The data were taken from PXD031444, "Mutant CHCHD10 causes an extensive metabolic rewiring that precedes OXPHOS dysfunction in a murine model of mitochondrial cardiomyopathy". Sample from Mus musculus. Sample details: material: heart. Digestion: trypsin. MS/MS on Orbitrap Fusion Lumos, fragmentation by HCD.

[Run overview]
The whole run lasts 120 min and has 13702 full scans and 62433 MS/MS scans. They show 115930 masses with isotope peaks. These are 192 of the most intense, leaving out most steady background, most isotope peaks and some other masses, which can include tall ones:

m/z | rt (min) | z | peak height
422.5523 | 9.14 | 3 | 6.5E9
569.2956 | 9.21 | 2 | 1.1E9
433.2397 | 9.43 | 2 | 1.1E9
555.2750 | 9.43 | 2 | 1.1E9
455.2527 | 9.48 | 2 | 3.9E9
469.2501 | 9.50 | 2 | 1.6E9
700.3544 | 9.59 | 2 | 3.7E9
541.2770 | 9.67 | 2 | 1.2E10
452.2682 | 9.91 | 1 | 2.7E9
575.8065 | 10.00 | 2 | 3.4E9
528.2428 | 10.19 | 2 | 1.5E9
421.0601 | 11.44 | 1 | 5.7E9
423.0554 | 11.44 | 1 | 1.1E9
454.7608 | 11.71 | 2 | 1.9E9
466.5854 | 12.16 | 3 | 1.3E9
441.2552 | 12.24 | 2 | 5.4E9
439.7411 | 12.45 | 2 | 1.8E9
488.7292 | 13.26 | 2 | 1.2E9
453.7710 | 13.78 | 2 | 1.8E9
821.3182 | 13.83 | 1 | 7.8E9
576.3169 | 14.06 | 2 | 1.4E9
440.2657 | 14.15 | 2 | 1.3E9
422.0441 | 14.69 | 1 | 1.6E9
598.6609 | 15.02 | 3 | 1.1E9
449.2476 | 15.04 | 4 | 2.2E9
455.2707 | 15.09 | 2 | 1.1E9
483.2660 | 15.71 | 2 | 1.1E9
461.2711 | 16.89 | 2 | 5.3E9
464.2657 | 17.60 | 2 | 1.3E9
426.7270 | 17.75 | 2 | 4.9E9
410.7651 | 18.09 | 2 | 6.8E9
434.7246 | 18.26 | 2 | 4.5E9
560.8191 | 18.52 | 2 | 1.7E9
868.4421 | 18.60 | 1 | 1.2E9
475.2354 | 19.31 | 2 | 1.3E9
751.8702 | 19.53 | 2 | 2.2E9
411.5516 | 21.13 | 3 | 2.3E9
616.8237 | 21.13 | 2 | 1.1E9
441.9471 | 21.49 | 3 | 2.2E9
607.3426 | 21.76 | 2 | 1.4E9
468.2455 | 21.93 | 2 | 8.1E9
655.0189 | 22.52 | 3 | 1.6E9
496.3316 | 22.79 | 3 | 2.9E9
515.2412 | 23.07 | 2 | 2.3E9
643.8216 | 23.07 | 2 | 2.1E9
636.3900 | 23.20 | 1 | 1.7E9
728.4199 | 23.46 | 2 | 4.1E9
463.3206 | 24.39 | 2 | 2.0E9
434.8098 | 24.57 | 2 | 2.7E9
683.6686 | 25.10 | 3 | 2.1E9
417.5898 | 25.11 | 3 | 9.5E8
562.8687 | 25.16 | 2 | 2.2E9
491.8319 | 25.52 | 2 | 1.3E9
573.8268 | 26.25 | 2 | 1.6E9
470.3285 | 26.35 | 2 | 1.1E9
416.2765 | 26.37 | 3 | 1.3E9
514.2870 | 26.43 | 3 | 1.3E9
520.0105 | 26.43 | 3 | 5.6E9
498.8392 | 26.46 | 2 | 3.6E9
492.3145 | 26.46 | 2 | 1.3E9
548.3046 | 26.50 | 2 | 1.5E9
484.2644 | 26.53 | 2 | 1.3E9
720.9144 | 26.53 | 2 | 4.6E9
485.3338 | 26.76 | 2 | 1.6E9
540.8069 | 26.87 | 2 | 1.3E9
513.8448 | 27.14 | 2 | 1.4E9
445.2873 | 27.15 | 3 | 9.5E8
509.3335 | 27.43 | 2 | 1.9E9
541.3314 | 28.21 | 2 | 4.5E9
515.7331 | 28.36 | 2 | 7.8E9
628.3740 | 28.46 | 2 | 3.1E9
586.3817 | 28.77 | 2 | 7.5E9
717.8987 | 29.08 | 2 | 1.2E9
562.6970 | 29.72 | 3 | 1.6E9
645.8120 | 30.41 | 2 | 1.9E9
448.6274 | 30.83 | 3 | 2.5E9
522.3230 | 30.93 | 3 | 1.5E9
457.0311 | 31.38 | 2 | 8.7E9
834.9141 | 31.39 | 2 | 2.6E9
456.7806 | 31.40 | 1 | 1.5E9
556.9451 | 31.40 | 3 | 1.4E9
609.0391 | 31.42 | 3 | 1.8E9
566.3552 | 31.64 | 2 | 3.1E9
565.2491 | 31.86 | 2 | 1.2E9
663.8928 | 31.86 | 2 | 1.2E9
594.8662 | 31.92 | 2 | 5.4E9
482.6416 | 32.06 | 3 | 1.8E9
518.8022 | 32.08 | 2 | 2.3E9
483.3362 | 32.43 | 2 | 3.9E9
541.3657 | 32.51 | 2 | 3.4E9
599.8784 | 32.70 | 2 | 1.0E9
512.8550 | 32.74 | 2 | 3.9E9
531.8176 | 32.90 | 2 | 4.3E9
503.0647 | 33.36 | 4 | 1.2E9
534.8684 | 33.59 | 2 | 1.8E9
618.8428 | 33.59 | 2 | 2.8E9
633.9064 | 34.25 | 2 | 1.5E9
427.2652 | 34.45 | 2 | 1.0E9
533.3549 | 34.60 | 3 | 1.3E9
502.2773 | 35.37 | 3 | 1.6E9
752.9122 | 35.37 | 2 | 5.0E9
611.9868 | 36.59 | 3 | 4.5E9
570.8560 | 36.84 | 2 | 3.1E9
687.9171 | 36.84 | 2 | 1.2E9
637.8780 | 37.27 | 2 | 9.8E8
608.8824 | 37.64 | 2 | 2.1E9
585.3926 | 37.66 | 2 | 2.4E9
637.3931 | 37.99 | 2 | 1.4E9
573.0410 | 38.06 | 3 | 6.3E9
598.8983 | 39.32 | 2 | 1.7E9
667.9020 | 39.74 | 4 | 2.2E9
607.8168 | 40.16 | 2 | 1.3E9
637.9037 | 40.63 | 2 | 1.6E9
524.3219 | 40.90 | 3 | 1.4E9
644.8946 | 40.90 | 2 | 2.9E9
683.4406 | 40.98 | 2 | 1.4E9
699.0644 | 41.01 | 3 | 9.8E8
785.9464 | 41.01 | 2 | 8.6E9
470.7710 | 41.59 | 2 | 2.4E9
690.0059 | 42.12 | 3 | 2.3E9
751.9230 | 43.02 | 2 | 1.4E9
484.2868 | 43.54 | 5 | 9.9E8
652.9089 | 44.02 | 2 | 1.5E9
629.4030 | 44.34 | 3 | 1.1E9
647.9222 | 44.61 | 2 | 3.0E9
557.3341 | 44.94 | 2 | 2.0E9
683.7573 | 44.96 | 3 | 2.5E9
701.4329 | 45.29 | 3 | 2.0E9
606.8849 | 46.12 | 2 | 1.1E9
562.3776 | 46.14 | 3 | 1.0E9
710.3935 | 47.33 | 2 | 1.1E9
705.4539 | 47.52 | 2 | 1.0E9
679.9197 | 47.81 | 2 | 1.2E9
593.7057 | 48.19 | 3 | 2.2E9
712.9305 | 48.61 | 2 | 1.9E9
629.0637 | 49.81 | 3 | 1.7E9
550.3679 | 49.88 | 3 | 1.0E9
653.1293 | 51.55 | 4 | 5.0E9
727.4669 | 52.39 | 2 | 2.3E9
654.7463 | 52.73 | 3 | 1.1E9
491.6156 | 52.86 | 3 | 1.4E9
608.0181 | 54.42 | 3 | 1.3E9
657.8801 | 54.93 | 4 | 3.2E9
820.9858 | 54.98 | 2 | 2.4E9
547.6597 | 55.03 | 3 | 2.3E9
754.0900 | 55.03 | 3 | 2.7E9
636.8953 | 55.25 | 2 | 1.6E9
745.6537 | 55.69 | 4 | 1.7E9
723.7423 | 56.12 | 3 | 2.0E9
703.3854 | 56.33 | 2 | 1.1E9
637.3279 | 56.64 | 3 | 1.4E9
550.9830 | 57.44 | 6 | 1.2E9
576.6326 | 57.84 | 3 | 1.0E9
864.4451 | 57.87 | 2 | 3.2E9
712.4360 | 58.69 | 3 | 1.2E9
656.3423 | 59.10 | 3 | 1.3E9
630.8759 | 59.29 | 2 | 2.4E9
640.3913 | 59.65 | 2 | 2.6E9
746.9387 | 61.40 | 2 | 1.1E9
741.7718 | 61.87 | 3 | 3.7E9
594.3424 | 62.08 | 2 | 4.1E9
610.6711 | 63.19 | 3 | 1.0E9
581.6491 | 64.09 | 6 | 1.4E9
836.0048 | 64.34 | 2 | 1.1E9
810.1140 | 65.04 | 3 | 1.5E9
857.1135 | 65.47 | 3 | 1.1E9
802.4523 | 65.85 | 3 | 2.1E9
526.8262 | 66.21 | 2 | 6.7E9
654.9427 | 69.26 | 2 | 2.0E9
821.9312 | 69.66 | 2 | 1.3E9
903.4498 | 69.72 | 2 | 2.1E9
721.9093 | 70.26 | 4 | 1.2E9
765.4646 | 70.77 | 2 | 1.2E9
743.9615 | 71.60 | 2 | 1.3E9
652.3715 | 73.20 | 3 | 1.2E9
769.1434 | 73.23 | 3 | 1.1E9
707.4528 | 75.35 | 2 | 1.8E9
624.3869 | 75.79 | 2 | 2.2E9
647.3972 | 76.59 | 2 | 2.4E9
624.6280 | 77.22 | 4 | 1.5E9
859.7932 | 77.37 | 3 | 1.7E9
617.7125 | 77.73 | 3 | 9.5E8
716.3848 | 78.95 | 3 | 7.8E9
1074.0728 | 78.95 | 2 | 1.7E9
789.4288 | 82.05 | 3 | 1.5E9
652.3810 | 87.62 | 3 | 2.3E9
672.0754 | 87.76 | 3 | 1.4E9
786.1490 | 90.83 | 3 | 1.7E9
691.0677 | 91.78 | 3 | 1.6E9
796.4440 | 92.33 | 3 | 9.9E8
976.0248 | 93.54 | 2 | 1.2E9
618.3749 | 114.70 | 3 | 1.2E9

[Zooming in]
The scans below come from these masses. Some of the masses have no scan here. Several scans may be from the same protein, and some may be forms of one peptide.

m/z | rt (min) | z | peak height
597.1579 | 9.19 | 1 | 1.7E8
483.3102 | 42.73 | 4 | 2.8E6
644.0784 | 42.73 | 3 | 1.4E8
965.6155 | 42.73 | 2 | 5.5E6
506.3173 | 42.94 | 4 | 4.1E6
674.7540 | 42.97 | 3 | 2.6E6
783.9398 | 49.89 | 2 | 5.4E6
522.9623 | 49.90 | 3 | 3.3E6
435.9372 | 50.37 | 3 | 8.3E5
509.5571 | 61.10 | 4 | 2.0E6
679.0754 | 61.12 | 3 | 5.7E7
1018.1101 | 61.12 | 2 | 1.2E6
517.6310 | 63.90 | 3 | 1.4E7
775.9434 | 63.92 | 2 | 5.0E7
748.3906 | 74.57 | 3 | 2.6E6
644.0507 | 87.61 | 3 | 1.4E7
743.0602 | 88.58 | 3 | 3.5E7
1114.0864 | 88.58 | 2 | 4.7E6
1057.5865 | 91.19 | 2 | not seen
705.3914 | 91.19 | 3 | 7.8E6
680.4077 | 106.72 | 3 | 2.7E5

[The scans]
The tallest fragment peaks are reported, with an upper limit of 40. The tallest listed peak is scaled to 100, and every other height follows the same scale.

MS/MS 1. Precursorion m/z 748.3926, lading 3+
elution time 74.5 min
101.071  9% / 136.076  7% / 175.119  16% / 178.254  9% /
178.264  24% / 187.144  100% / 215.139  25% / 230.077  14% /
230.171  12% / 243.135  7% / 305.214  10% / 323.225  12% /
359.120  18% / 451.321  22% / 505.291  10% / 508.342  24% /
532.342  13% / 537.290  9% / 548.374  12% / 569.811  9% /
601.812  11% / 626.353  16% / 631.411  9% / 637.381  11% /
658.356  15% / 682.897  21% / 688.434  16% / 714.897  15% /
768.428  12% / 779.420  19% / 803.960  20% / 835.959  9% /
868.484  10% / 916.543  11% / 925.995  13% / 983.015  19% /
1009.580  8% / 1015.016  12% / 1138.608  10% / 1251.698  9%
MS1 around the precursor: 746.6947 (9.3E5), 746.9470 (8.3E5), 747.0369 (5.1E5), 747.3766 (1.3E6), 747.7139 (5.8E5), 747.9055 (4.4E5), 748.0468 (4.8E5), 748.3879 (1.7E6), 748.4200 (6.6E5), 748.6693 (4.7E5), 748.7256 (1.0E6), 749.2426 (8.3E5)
Peptide matches:
#1 TLNDELEIIEGM[Oxidation]K[TMTpro]FDR | almost certain, 99%
Source protein: 60 kDa heat shock protein, mitochondrial (Hspd1, P63038)
Peak assignments: 175.119 = y1+, 537.290 = y6++, 601.812 = y7++, 658.356 = y8++, 714.897 = y9++, 779.420 = y10++, 835.959 = y11++, 1015.016 = y14++, 215.139 = b2+, 1009.580 = y6-CH4SO+, 505.291 = y6-CH4SO++, 569.811 = y7-CH4SO++, 1251.698 = y8-CH4SO+, 626.353 = y8-CH4SO++, 682.897 = y9-CH4SO++, 803.960 = y11-CH4SO++, 983.015 = y14-CH4SO++, 187.144 = a2+, 359.120 = internal NDE, 305.214 = whole tag

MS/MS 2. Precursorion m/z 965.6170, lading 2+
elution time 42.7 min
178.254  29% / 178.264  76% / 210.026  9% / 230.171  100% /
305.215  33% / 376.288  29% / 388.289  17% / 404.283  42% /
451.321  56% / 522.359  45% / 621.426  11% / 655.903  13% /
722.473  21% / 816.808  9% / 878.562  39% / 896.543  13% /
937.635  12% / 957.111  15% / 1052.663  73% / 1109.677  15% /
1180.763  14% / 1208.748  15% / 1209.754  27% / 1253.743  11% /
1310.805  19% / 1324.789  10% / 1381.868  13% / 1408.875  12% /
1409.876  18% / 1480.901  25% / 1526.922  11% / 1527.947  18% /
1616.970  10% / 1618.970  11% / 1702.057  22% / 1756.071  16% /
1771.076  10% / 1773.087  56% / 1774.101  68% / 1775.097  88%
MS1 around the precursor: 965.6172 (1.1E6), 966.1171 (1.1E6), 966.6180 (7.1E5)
Peptide matches:
#1 [TMTpro]-VTK[TMTpro]DGVTVAK[TMTpro] | almost certain, 99%
Source protein: 60 kDa heat shock protein, mitochondrial (Hspd1, P63038)
Peak assignments: 451.321 = y1+, 522.359 = y2+, 621.426 = y3+, 722.473 = y4+, 878.562 = y6+, 1526.922 = y9+, 404.283 = b1+, 937.635 = b3+, 1052.663 = b4+, 1109.677 = b5+, 1208.748 = b6+, 1408.875 = b8+, 376.288 = a1+, 1180.763 = a6+, 957.111 = precursor-NH3++, 305.215 = whole tag, 1409.876 = b8+ isotope

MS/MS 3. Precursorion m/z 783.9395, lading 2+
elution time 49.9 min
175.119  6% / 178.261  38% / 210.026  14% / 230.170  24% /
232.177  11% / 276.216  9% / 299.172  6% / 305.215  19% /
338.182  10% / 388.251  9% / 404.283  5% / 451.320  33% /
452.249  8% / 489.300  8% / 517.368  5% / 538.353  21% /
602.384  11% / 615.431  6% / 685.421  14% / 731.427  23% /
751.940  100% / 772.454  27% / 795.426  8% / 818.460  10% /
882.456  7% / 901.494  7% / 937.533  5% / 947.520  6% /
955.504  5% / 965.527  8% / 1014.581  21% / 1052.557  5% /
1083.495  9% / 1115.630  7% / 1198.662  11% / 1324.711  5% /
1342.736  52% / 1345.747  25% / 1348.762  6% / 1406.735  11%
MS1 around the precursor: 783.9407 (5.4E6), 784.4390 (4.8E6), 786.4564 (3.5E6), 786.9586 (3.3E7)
Peptide matches:
#1 [TMTpro]-M[Oxidation]TLESFSK[TMTpro] | almost certain, 99%
Source protein: Glutathione S-transferase omega-1 (Gsto1, O09131)
Peak assignments: 451.320 = y1+, 538.353 = y2+, 685.421 = y3+, 772.454 = y4+, 901.494 = y5+, 1014.581 = y6+, 1115.630 = y7+, 452.249 = b1+, 795.426 = b4+, 882.456 = b5+, 489.300 = b2-CH4SO+, 602.384 = b3-CH4SO+, 731.427 = b4-CH4SO+, 818.460 = b5-CH4SO+, 965.527 = b6-CH4SO+, 1052.557 = b7-CH4SO+, 751.940 = precursor-CH4SO++, 305.215 = whole tag

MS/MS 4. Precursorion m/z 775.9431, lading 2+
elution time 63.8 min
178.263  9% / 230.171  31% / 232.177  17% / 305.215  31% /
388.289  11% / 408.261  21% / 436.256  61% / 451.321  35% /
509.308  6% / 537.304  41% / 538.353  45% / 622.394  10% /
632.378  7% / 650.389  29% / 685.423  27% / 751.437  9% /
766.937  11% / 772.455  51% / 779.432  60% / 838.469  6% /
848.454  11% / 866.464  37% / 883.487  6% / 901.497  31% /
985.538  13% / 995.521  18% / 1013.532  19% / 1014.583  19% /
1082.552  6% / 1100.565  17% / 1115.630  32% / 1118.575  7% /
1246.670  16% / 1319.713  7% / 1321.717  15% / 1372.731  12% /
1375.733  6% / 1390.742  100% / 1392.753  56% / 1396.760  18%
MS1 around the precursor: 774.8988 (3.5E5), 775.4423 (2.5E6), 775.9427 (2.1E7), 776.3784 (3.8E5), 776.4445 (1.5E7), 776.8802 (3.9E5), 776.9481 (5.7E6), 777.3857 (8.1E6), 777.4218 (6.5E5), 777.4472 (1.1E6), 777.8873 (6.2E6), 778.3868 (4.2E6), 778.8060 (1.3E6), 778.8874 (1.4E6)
Against scan 3, the neutral mass is about 15.99 Da lighter. Recurring here: that scan's y1+, y2+, y3+, y4+, y5+, y6+ and y7+. Moved by the same mass: that scan's b1+ to 436.256, b4+ to 779.432, b5+ to 866.464.
Peptide matches:
#1 [TMTpro]-MTLESFSK[TMTpro] | almost certain, 99%
Source protein: Glutathione S-transferase omega-1 (Gsto1, O09131)
Peak assignments: 451.321 = y1+, 538.353 = y2+, 685.423 = y3+, 772.455 = y4+, 901.497 = y5+, 1014.583 = y6+, 1115.630 = y7+, 436.256 = b1+, 537.304 = b2+, 650.389 = b3+, 779.432 = b4+, 866.464 = b5+, 1013.532 = b6+, 1100.565 = b7+, 883.487 = y5-H2O+, 632.378 = b3-H2O+, 848.454 = b5-H2O+, 995.521 = b6-H2O+, 1082.552 = b7-H2O+, 408.261 = a1+, 509.308 = a2+, 622.394 = a3+, 751.437 = a4+, 838.469 = a5+, 985.538 = a6+, 766.937 = precursor-H2O++, 305.215 = whole tag

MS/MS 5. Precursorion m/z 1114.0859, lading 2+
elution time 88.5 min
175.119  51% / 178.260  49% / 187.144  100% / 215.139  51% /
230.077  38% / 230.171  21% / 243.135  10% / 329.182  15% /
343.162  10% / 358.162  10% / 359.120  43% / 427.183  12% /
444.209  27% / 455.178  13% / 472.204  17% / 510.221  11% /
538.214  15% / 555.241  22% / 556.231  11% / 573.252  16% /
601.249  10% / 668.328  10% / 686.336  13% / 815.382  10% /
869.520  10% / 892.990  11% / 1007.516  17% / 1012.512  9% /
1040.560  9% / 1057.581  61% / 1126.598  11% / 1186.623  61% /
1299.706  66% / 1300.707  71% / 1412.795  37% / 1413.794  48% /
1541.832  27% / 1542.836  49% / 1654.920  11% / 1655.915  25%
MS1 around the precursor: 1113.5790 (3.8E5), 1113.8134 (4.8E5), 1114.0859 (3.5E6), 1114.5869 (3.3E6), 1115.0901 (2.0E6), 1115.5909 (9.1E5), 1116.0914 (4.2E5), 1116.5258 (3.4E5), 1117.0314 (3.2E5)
Peptide matches:
#1 TLNDELEIIEGMK[TMTpro]FDR | almost certain, 99%
Source protein: 60 kDa heat shock protein, mitochondrial (Hspd1, P63038)
Peak assignments: 175.119 = y1+, 869.520 = y4+, 1057.581 = y6+, 1186.623 = y7+, 1299.706 = y8+, 1412.795 = y9+, 1541.832 = y10+, 1654.920 = y11+, 215.139 = b2+, 329.182 = b3+, 444.209 = b4+, 573.252 = b5+, 686.336 = b6+, 815.382 = b7+, 1040.560 = y6-NH3+, 427.183 = b4-NH3+, 555.241 = b5-H2O+, 556.231 = b5-NH3+, 668.328 = b6-H2O+, 187.144 = a2+, 230.077 = internal ND, 243.135 = internal EL, 343.162 = internal LND, 358.162 = internal DEL, 359.120 = internal NDE, 472.204 = internal LNDE, 1300.707 = y8+ isotope, 1413.794 = y9+ isotope, 1542.836 = y10+ isotope

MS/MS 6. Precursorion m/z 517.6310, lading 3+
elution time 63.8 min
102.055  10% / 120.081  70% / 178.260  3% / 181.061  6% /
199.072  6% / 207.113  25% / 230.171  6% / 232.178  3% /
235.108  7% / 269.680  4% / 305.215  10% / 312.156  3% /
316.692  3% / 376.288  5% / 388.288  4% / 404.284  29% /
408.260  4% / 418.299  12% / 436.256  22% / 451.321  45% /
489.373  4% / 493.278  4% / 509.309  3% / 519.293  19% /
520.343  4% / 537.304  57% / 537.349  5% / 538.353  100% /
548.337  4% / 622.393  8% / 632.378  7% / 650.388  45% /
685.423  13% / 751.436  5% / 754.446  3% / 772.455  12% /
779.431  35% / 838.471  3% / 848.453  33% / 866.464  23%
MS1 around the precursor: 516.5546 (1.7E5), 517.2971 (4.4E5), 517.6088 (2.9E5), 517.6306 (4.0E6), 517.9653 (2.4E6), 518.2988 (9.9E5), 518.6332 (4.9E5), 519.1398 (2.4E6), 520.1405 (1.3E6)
Same neutral mass as scan 4, at another charge and at about the same time. The peaks in common include scan 4's b2+, b3+, b4+, b5+, y1+, y2+, y3+ and y4+.
Peptide matches:
#1 [TMTpro]-MTLESFSK[TMTpro] | almost certain, 99%
Source protein: Glutathione S-transferase omega-1 (Gsto1, O09131)
Peak assignments: 451.321 = y1+, 538.353 = y2+, 269.680 = y2++, 685.423 = y3+, 772.455 = y4+, 436.256 = b1+, 537.304 = b2+, 650.388 = b3+, 779.431 = b4+, 866.464 = b5+, 520.343 = y2-H2O+, 754.446 = y4-H2O+, 519.293 = b2-H2O+, 632.378 = b3-H2O+, 848.453 = b5-H2O+, 408.260 = a1+, 509.309 = a2+, 622.393 = a3+, 751.436 = a4+, 838.471 = a5+, 207.113 = internal SF-CO, 235.108 = internal SF, 102.055 = imm E, 120.081 = imm F, 305.215 = whole tag

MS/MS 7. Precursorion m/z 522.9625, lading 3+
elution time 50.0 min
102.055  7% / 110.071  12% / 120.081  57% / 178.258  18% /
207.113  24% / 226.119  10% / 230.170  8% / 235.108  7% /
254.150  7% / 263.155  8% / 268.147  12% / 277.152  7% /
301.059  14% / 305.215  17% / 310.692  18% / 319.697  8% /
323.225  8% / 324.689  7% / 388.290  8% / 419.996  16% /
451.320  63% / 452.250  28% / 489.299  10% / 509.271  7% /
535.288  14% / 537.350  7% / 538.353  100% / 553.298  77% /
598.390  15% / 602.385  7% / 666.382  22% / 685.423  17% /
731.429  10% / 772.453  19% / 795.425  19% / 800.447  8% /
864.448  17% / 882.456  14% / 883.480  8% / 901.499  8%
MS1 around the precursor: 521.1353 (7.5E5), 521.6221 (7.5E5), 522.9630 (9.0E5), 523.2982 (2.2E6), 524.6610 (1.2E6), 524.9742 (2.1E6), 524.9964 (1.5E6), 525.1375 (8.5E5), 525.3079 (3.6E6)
Same neutral mass as scan 3, in a different charge state and at about the same time. The peaks in common include that scan's b1+, b4+, b5+, y1+, y2+, y3+, y4+ and y5+.
Peptide matches:
#1 [TMTpro]-M[Oxidation]TLESFSK[TMTpro] | almost certain, 99%
Source protein: Glutathione S-transferase omega-1 (Gsto1, O09131)
Peak assignments: 451.320 = y1+, 538.353 = y2+, 685.423 = y3+, 772.453 = y4+, 901.499 = y5+, 452.250 = b1+, 553.298 = b2+, 666.382 = b3+, 795.425 = b4+, 882.456 = b5+, 883.480 = y5-H2O+, 489.299 = b2-CH4SO+, 535.288 = b2-H2O+, 602.385 = b3-CH4SO+, 731.429 = b4-CH4SO+, 864.448 = b5-H2O+, 207.113 = internal SF-CO, 235.108 = internal SF, 102.055 = imm E, 120.081 = imm F, 305.215 = whole tag

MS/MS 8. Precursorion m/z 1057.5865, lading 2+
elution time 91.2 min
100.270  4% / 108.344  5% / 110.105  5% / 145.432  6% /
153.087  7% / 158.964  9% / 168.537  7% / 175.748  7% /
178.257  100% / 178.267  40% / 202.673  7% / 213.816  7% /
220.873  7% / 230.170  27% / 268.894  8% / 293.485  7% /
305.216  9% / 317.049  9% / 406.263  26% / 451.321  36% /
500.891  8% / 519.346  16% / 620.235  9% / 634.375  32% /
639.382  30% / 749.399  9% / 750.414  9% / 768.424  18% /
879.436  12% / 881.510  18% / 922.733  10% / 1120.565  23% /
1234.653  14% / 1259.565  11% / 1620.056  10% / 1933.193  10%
Peptide matches:
#1 [TMTpro]-TLN[Deamidated]DELEIIEGMK[TMTpro] | almost certain, 99%
Source protein: 60 kDa heat shock protein, mitochondrial (Hspd1, P63038)
Peak assignments: 451.321 = y1+, 639.382 = y3+, 768.424 = y4+, 881.510 = y5+, 406.263 = b1+, 519.346 = b2+, 634.375 = b3+, 749.399 = b4+, 1120.565 = b7+, 750.414 = y4-H2O+, 305.216 = whole tag

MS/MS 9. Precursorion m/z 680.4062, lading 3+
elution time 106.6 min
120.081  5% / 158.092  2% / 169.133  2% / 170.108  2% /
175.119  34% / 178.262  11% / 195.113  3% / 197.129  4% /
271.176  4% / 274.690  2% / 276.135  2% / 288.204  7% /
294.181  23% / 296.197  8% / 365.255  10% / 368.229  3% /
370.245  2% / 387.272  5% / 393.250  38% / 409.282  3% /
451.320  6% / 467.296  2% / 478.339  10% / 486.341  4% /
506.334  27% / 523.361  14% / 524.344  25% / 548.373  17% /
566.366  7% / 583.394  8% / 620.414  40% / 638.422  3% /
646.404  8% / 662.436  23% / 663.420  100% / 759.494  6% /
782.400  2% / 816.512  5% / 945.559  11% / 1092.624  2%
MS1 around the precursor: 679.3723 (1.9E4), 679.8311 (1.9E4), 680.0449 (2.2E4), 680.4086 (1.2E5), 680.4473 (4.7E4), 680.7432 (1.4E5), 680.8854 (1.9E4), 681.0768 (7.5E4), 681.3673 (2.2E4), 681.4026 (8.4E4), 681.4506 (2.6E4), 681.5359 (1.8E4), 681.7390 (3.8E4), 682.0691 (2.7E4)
Peptide matches:
#1 [TMTpro]-IDLLGEFQSALPK[TMTpro] | highly likely, 90%
Source protein: Interferon-stimulated 20 kDa exonuclease-like 2 (Isg20l2, Q3U1G5)
Peak assignments: 451.320 = y1+, 548.373 = y2+, 274.690 = y2++, 646.404 = b3+, 759.494 = b4+, 816.512 = b5+, 945.559 = b6+, 1092.624 = b7+, 120.081 = imm F

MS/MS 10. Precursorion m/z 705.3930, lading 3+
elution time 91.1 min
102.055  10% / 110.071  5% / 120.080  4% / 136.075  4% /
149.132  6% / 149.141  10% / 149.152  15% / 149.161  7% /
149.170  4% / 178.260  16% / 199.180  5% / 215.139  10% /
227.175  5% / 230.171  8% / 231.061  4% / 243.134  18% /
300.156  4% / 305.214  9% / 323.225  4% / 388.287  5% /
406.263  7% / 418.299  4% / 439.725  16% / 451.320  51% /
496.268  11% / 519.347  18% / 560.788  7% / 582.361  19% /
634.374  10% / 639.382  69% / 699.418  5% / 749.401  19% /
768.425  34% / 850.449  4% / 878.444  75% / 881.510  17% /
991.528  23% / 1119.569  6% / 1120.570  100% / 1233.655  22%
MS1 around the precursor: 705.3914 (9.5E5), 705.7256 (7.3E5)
Same neutral mass as scan 8, in a different charge state and at about the same time. Recurring here: scan 8's b2+, b3+, b4+, b7+, y1+, y3+, y4+ and y5+.
Peptide matches:
#1 [TMTpro]-TLN[Deamidated]DELEIIEGMK[TMTpro] | almost certain, 99%
Source protein: 60 kDa heat shock protein, mitochondrial (Hspd1, P63038)
Peak assignments: 451.320 = y1+, 582.361 = y2+, 639.382 = y3+, 768.425 = y4+, 881.510 = y5+, 406.263 = b1+, 519.347 = b2+, 634.374 = b3+, 749.401 = b4+, 878.444 = b5+, 991.528 = b6+, 1120.570 = b7+, 1233.655 = b8+, 850.449 = a5+, 199.180 = internal II-CO, 215.139 = internal EL-CO, 227.175 = internal II, 231.061 = internal N[Deamidated]D, 243.134 = internal EL, 300.156 = internal IEG, 102.055 = imm E, 305.214 = whole tag

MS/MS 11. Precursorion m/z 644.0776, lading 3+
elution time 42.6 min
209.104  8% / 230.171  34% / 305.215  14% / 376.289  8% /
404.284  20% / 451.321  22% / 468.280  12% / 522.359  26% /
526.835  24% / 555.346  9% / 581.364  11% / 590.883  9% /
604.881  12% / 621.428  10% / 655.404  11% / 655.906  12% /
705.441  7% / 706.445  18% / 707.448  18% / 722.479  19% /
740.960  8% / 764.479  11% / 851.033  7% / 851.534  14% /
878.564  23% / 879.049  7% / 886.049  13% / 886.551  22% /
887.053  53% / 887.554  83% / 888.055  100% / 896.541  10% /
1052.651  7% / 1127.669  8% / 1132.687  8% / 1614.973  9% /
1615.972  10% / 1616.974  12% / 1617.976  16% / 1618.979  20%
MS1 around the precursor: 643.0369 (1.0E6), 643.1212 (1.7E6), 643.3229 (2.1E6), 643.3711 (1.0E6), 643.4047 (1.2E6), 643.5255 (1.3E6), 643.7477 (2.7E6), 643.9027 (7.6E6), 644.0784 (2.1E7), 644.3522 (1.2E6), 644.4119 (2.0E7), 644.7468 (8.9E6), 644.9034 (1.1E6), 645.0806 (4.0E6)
Same neutral mass as scan 2, in a different charge state and at about the same time. Recurring here: that scan's b1+, y1+, y2+, y3+, y4+ and y6+.
Peptide matches:
#1 [TMTpro]-VTK[TMTpro]DGVTVAK[TMTpro] | almost certain, 99%
Source protein: 60 kDa heat shock protein, mitochondrial (Hspd1, P63038)
Peak assignments: 451.321 = y1+, 522.359 = y2+, 621.428 = y3+, 722.479 = y4+, 878.564 = y6+, 404.284 = b1+, 526.835 = b4++, 555.346 = b5++, 604.881 = b6++, 655.404 = b7++, 376.289 = a1+, 305.215 = whole tag, 655.906 = b7++ isotope

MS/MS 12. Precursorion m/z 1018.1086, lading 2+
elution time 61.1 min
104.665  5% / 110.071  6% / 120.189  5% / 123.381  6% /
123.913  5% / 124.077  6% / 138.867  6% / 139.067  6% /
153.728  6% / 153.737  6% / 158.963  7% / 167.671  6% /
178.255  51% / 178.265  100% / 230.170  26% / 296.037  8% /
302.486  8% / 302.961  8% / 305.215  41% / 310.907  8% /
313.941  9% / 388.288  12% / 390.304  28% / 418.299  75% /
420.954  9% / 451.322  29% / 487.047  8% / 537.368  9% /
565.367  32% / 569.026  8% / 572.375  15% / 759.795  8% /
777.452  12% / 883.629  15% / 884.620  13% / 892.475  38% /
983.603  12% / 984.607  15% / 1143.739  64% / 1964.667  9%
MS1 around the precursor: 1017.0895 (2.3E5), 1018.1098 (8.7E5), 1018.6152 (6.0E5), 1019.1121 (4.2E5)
Peptide matches:
#1 [TMTpro]-LFPDDPYK[TMTpro]K[TMTpro] | almost certain, 99%
Source protein: Glutathione S-transferase omega-1 (Gsto1, O09131)
Peak assignments: 451.322 = y1+, 883.629 = y2+, 1143.739 = y4+, 572.375 = y4++, 418.299 = b1+, 565.367 = b2+, 777.452 = b4+, 892.475 = b5+, 390.304 = a1+, 537.368 = a2+, 305.215 = whole tag

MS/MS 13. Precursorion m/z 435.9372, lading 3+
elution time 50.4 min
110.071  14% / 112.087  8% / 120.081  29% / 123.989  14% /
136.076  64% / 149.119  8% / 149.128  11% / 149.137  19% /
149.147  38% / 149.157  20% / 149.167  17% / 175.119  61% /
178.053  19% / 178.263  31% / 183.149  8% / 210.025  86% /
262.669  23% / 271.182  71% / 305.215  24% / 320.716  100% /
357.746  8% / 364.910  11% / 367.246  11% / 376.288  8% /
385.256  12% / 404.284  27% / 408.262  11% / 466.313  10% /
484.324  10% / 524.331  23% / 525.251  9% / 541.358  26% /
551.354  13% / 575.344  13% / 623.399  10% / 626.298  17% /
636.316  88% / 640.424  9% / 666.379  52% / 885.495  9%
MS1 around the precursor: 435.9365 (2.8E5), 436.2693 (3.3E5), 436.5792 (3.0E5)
Peptide matches:
#1 [TMTpro]-VFDVPIRR | almost certain, 98%
Source protein: F-box only protein 3 (Fbxo3, Q9DC63)
Peak assignments: 175.119 = y1+, 541.358 = y4+, 271.182 = y4++, 640.424 = y5+, 320.716 = y5++, 404.284 = b1+, 551.354 = b2+, 666.379 = b3+, 524.331 = y4-NH3+, 262.669 = y4-NH3++, 623.399 = y5-NH3+, 885.495 = y7-NH3+, 376.288 = a1+, 367.246 = internal PIR, 466.313 = internal VPIR, 112.087 = imm R-NH3, 120.081 = imm F, 305.215 = whole tag

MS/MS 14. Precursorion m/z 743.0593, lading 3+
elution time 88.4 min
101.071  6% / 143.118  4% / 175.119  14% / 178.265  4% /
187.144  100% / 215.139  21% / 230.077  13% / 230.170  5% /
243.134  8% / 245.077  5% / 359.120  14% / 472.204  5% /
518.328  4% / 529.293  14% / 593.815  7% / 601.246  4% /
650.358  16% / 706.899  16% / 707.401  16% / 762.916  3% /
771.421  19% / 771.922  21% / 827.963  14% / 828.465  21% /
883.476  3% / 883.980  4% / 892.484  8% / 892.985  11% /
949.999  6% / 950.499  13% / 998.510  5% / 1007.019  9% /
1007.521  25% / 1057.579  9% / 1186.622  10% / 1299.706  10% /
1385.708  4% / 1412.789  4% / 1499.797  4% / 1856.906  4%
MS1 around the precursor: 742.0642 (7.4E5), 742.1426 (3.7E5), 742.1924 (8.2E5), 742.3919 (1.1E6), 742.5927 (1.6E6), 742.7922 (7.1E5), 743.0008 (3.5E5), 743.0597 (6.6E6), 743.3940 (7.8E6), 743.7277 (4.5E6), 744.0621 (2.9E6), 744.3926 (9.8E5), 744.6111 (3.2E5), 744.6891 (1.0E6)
The same neutral mass as scan 5, in a different charge state and at about the same time. The peaks in common include scan 5's b2+, y1+, y6+, y7+, y8+ and y9+.
Peptide matches:
#1 TLNDELEIIEGMK[TMTpro]FDR | almost certain, 99%
Source protein: 60 kDa heat shock protein, mitochondrial (Hspd1, P63038)
Peak assignments: 175.119 = y1+, 1057.579 = y6+, 529.293 = y6++, 1186.622 = y7+, 593.815 = y7++, 1299.706 = y8+, 650.358 = y8++, 1412.789 = y9+, 706.899 = y9++, 771.421 = y10++, 827.963 = y11++, 892.484 = y12++, 949.999 = y13++, 1007.019 = y14++, 215.139 = b2+, 883.476 = y12-H2O++, 998.510 = y14-NH3++, 187.144 = a2+, 230.077 = internal ND, 243.134 = internal EL, 245.077 = internal DE, 359.120 = internal NDE, 472.204 = internal LNDE, 707.401 = y9++ isotope, 771.922 = y10++ isotope, 828.465 = y11++ isotope, 883.980 = y12-H2O++ isotope, 892.985 = y12++ isotope, 950.499 = y13++ isotope

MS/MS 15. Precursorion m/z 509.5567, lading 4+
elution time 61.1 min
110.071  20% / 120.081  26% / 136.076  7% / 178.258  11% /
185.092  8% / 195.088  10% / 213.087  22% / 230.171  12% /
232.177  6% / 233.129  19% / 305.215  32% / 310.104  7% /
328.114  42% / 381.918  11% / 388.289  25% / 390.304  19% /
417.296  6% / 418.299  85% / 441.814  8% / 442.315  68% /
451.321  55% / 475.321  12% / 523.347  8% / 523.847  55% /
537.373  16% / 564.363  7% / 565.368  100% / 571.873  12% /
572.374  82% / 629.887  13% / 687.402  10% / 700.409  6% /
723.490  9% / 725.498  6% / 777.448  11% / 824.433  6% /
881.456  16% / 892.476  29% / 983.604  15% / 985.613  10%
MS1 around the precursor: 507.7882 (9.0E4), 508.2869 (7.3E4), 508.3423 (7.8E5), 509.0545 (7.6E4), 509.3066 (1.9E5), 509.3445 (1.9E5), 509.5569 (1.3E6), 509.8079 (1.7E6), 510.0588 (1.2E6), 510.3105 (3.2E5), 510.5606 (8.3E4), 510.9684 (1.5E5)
The same neutral mass as scan 12, in a different charge state and at about the same time. Shared peaks include that scan's b1+, b2+, b4+, b5+, y1+ and y4++.
Peptide matches:
#1 [TMTpro]-LFPDDPYK[TMTpro]K[TMTpro] | almost certain, 99%
Source protein: Glutathione S-transferase omega-1 (Gsto1, O09131)
Peak assignments: 451.321 = y1+, 442.315 = y2++, 523.847 = y3++, 572.374 = y4++, 381.918 = y4+++, 629.887 = y5++, 687.402 = y6++, 418.299 = b1+, 565.368 = b2+, 777.448 = b4+, 892.476 = b5+, 390.304 = a1+, 537.373 = a2+, 185.092 = internal PD-CO, 213.087 = internal PD, 328.114 = internal PDD, 120.081 = imm F, 136.076 = imm Y, 305.215 = whole tag

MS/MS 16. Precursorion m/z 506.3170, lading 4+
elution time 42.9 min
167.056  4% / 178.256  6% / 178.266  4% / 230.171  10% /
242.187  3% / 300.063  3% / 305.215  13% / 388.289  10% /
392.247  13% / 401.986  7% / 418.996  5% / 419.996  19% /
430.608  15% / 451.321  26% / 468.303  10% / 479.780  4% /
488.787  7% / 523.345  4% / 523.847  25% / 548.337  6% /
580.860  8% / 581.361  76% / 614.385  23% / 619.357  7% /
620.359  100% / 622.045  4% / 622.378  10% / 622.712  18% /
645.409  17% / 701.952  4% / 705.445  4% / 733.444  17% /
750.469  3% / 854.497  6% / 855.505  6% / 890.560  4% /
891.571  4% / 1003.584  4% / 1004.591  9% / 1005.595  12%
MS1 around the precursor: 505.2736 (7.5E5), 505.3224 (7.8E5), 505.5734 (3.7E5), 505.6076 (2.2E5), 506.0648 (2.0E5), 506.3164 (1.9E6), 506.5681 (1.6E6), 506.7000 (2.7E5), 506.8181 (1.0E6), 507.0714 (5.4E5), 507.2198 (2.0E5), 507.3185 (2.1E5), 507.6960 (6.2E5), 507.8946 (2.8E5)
Peptide matches:
#1 SIDLK[TMTpro]DK[TMTpro]YK[TMTpro] | almost certain, 99%
Source protein: 60 kDa heat shock protein, mitochondrial (Hspd1, P63038)
Peak assignments: 451.321 = y1+, 614.385 = y2+, 523.847 = y3++, 581.361 = y4++, 488.787 = b6++, 479.780 = b6-H2O++, 305.215 = whole tag

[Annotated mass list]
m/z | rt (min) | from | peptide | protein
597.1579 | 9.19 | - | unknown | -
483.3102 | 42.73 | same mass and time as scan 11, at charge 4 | [TMTpro]-VTK[TMTpro]DGVTVAK[TMTpro] | Hspd1
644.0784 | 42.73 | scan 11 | [TMTpro]-VTK[TMTpro]DGVTVAK[TMTpro] | Hspd1
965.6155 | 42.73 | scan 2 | [TMTpro]-VTK[TMTpro]DGVTVAK[TMTpro] | Hspd1
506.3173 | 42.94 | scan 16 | SIDLK[TMTpro]DK[TMTpro]YK[TMTpro] | Hspd1
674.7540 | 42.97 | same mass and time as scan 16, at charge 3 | SIDLK[TMTpro]DK[TMTpro]YK[TMTpro] | Hspd1
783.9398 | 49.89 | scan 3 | [TMTpro]-M[Oxidation]TLESFSK[TMTpro] | Gsto1
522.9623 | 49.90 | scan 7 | [TMTpro]-M[Oxidation]TLESFSK[TMTpro] | Gsto1
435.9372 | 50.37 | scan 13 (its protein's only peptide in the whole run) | [TMTpro]-VFDVPIRR | Fbxo3 (rests on one peptide)
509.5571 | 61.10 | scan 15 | [TMTpro]-LFPDDPYK[TMTpro]K[TMTpro] | Gsto1
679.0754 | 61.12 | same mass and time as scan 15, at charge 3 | [TMTpro]-LFPDDPYK[TMTpro]K[TMTpro] | Gsto1
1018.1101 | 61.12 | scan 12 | [TMTpro]-LFPDDPYK[TMTpro]K[TMTpro] | Gsto1
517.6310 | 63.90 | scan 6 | [TMTpro]-MTLESFSK[TMTpro] | Gsto1
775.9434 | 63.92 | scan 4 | [TMTpro]-MTLESFSK[TMTpro] | Gsto1
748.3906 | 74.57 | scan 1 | TLNDELEIIEGM[Oxidation]K[TMTpro]FDR | Hspd1
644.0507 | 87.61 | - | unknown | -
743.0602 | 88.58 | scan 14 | TLNDELEIIEGMK[TMTpro]FDR | Hspd1
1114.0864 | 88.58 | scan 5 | TLNDELEIIEGMK[TMTpro]FDR | Hspd1
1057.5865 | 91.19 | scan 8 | [TMTpro]-TLN[Deamidated]DELEIIEGMK[TMTpro] | Hspd1
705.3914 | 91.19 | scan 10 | [TMTpro]-TLN[Deamidated]DELEIIEGMK[TMTpro] | Hspd1
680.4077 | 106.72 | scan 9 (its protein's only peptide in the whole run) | [TMTpro]-IDLLGEFQSALPK[TMTpro] | Isg20l2 (rests on one peptide)

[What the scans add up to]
- Scans 1, 2, 5, 8, 10, 11, 14 and 16: 4 peptides of 60 kDa heat shock protein, mitochondrial (Hspd1, P63038). These scans cover residues 73-91 and 206-221 of its 573 residues.
- Scans 3, 4, 6, 7, 12 and 15: 2 peptides of Glutathione S-transferase omega-1 (Gsto1, O09131). These scans cover residues 102-110 and 115-122 of its 240 residues.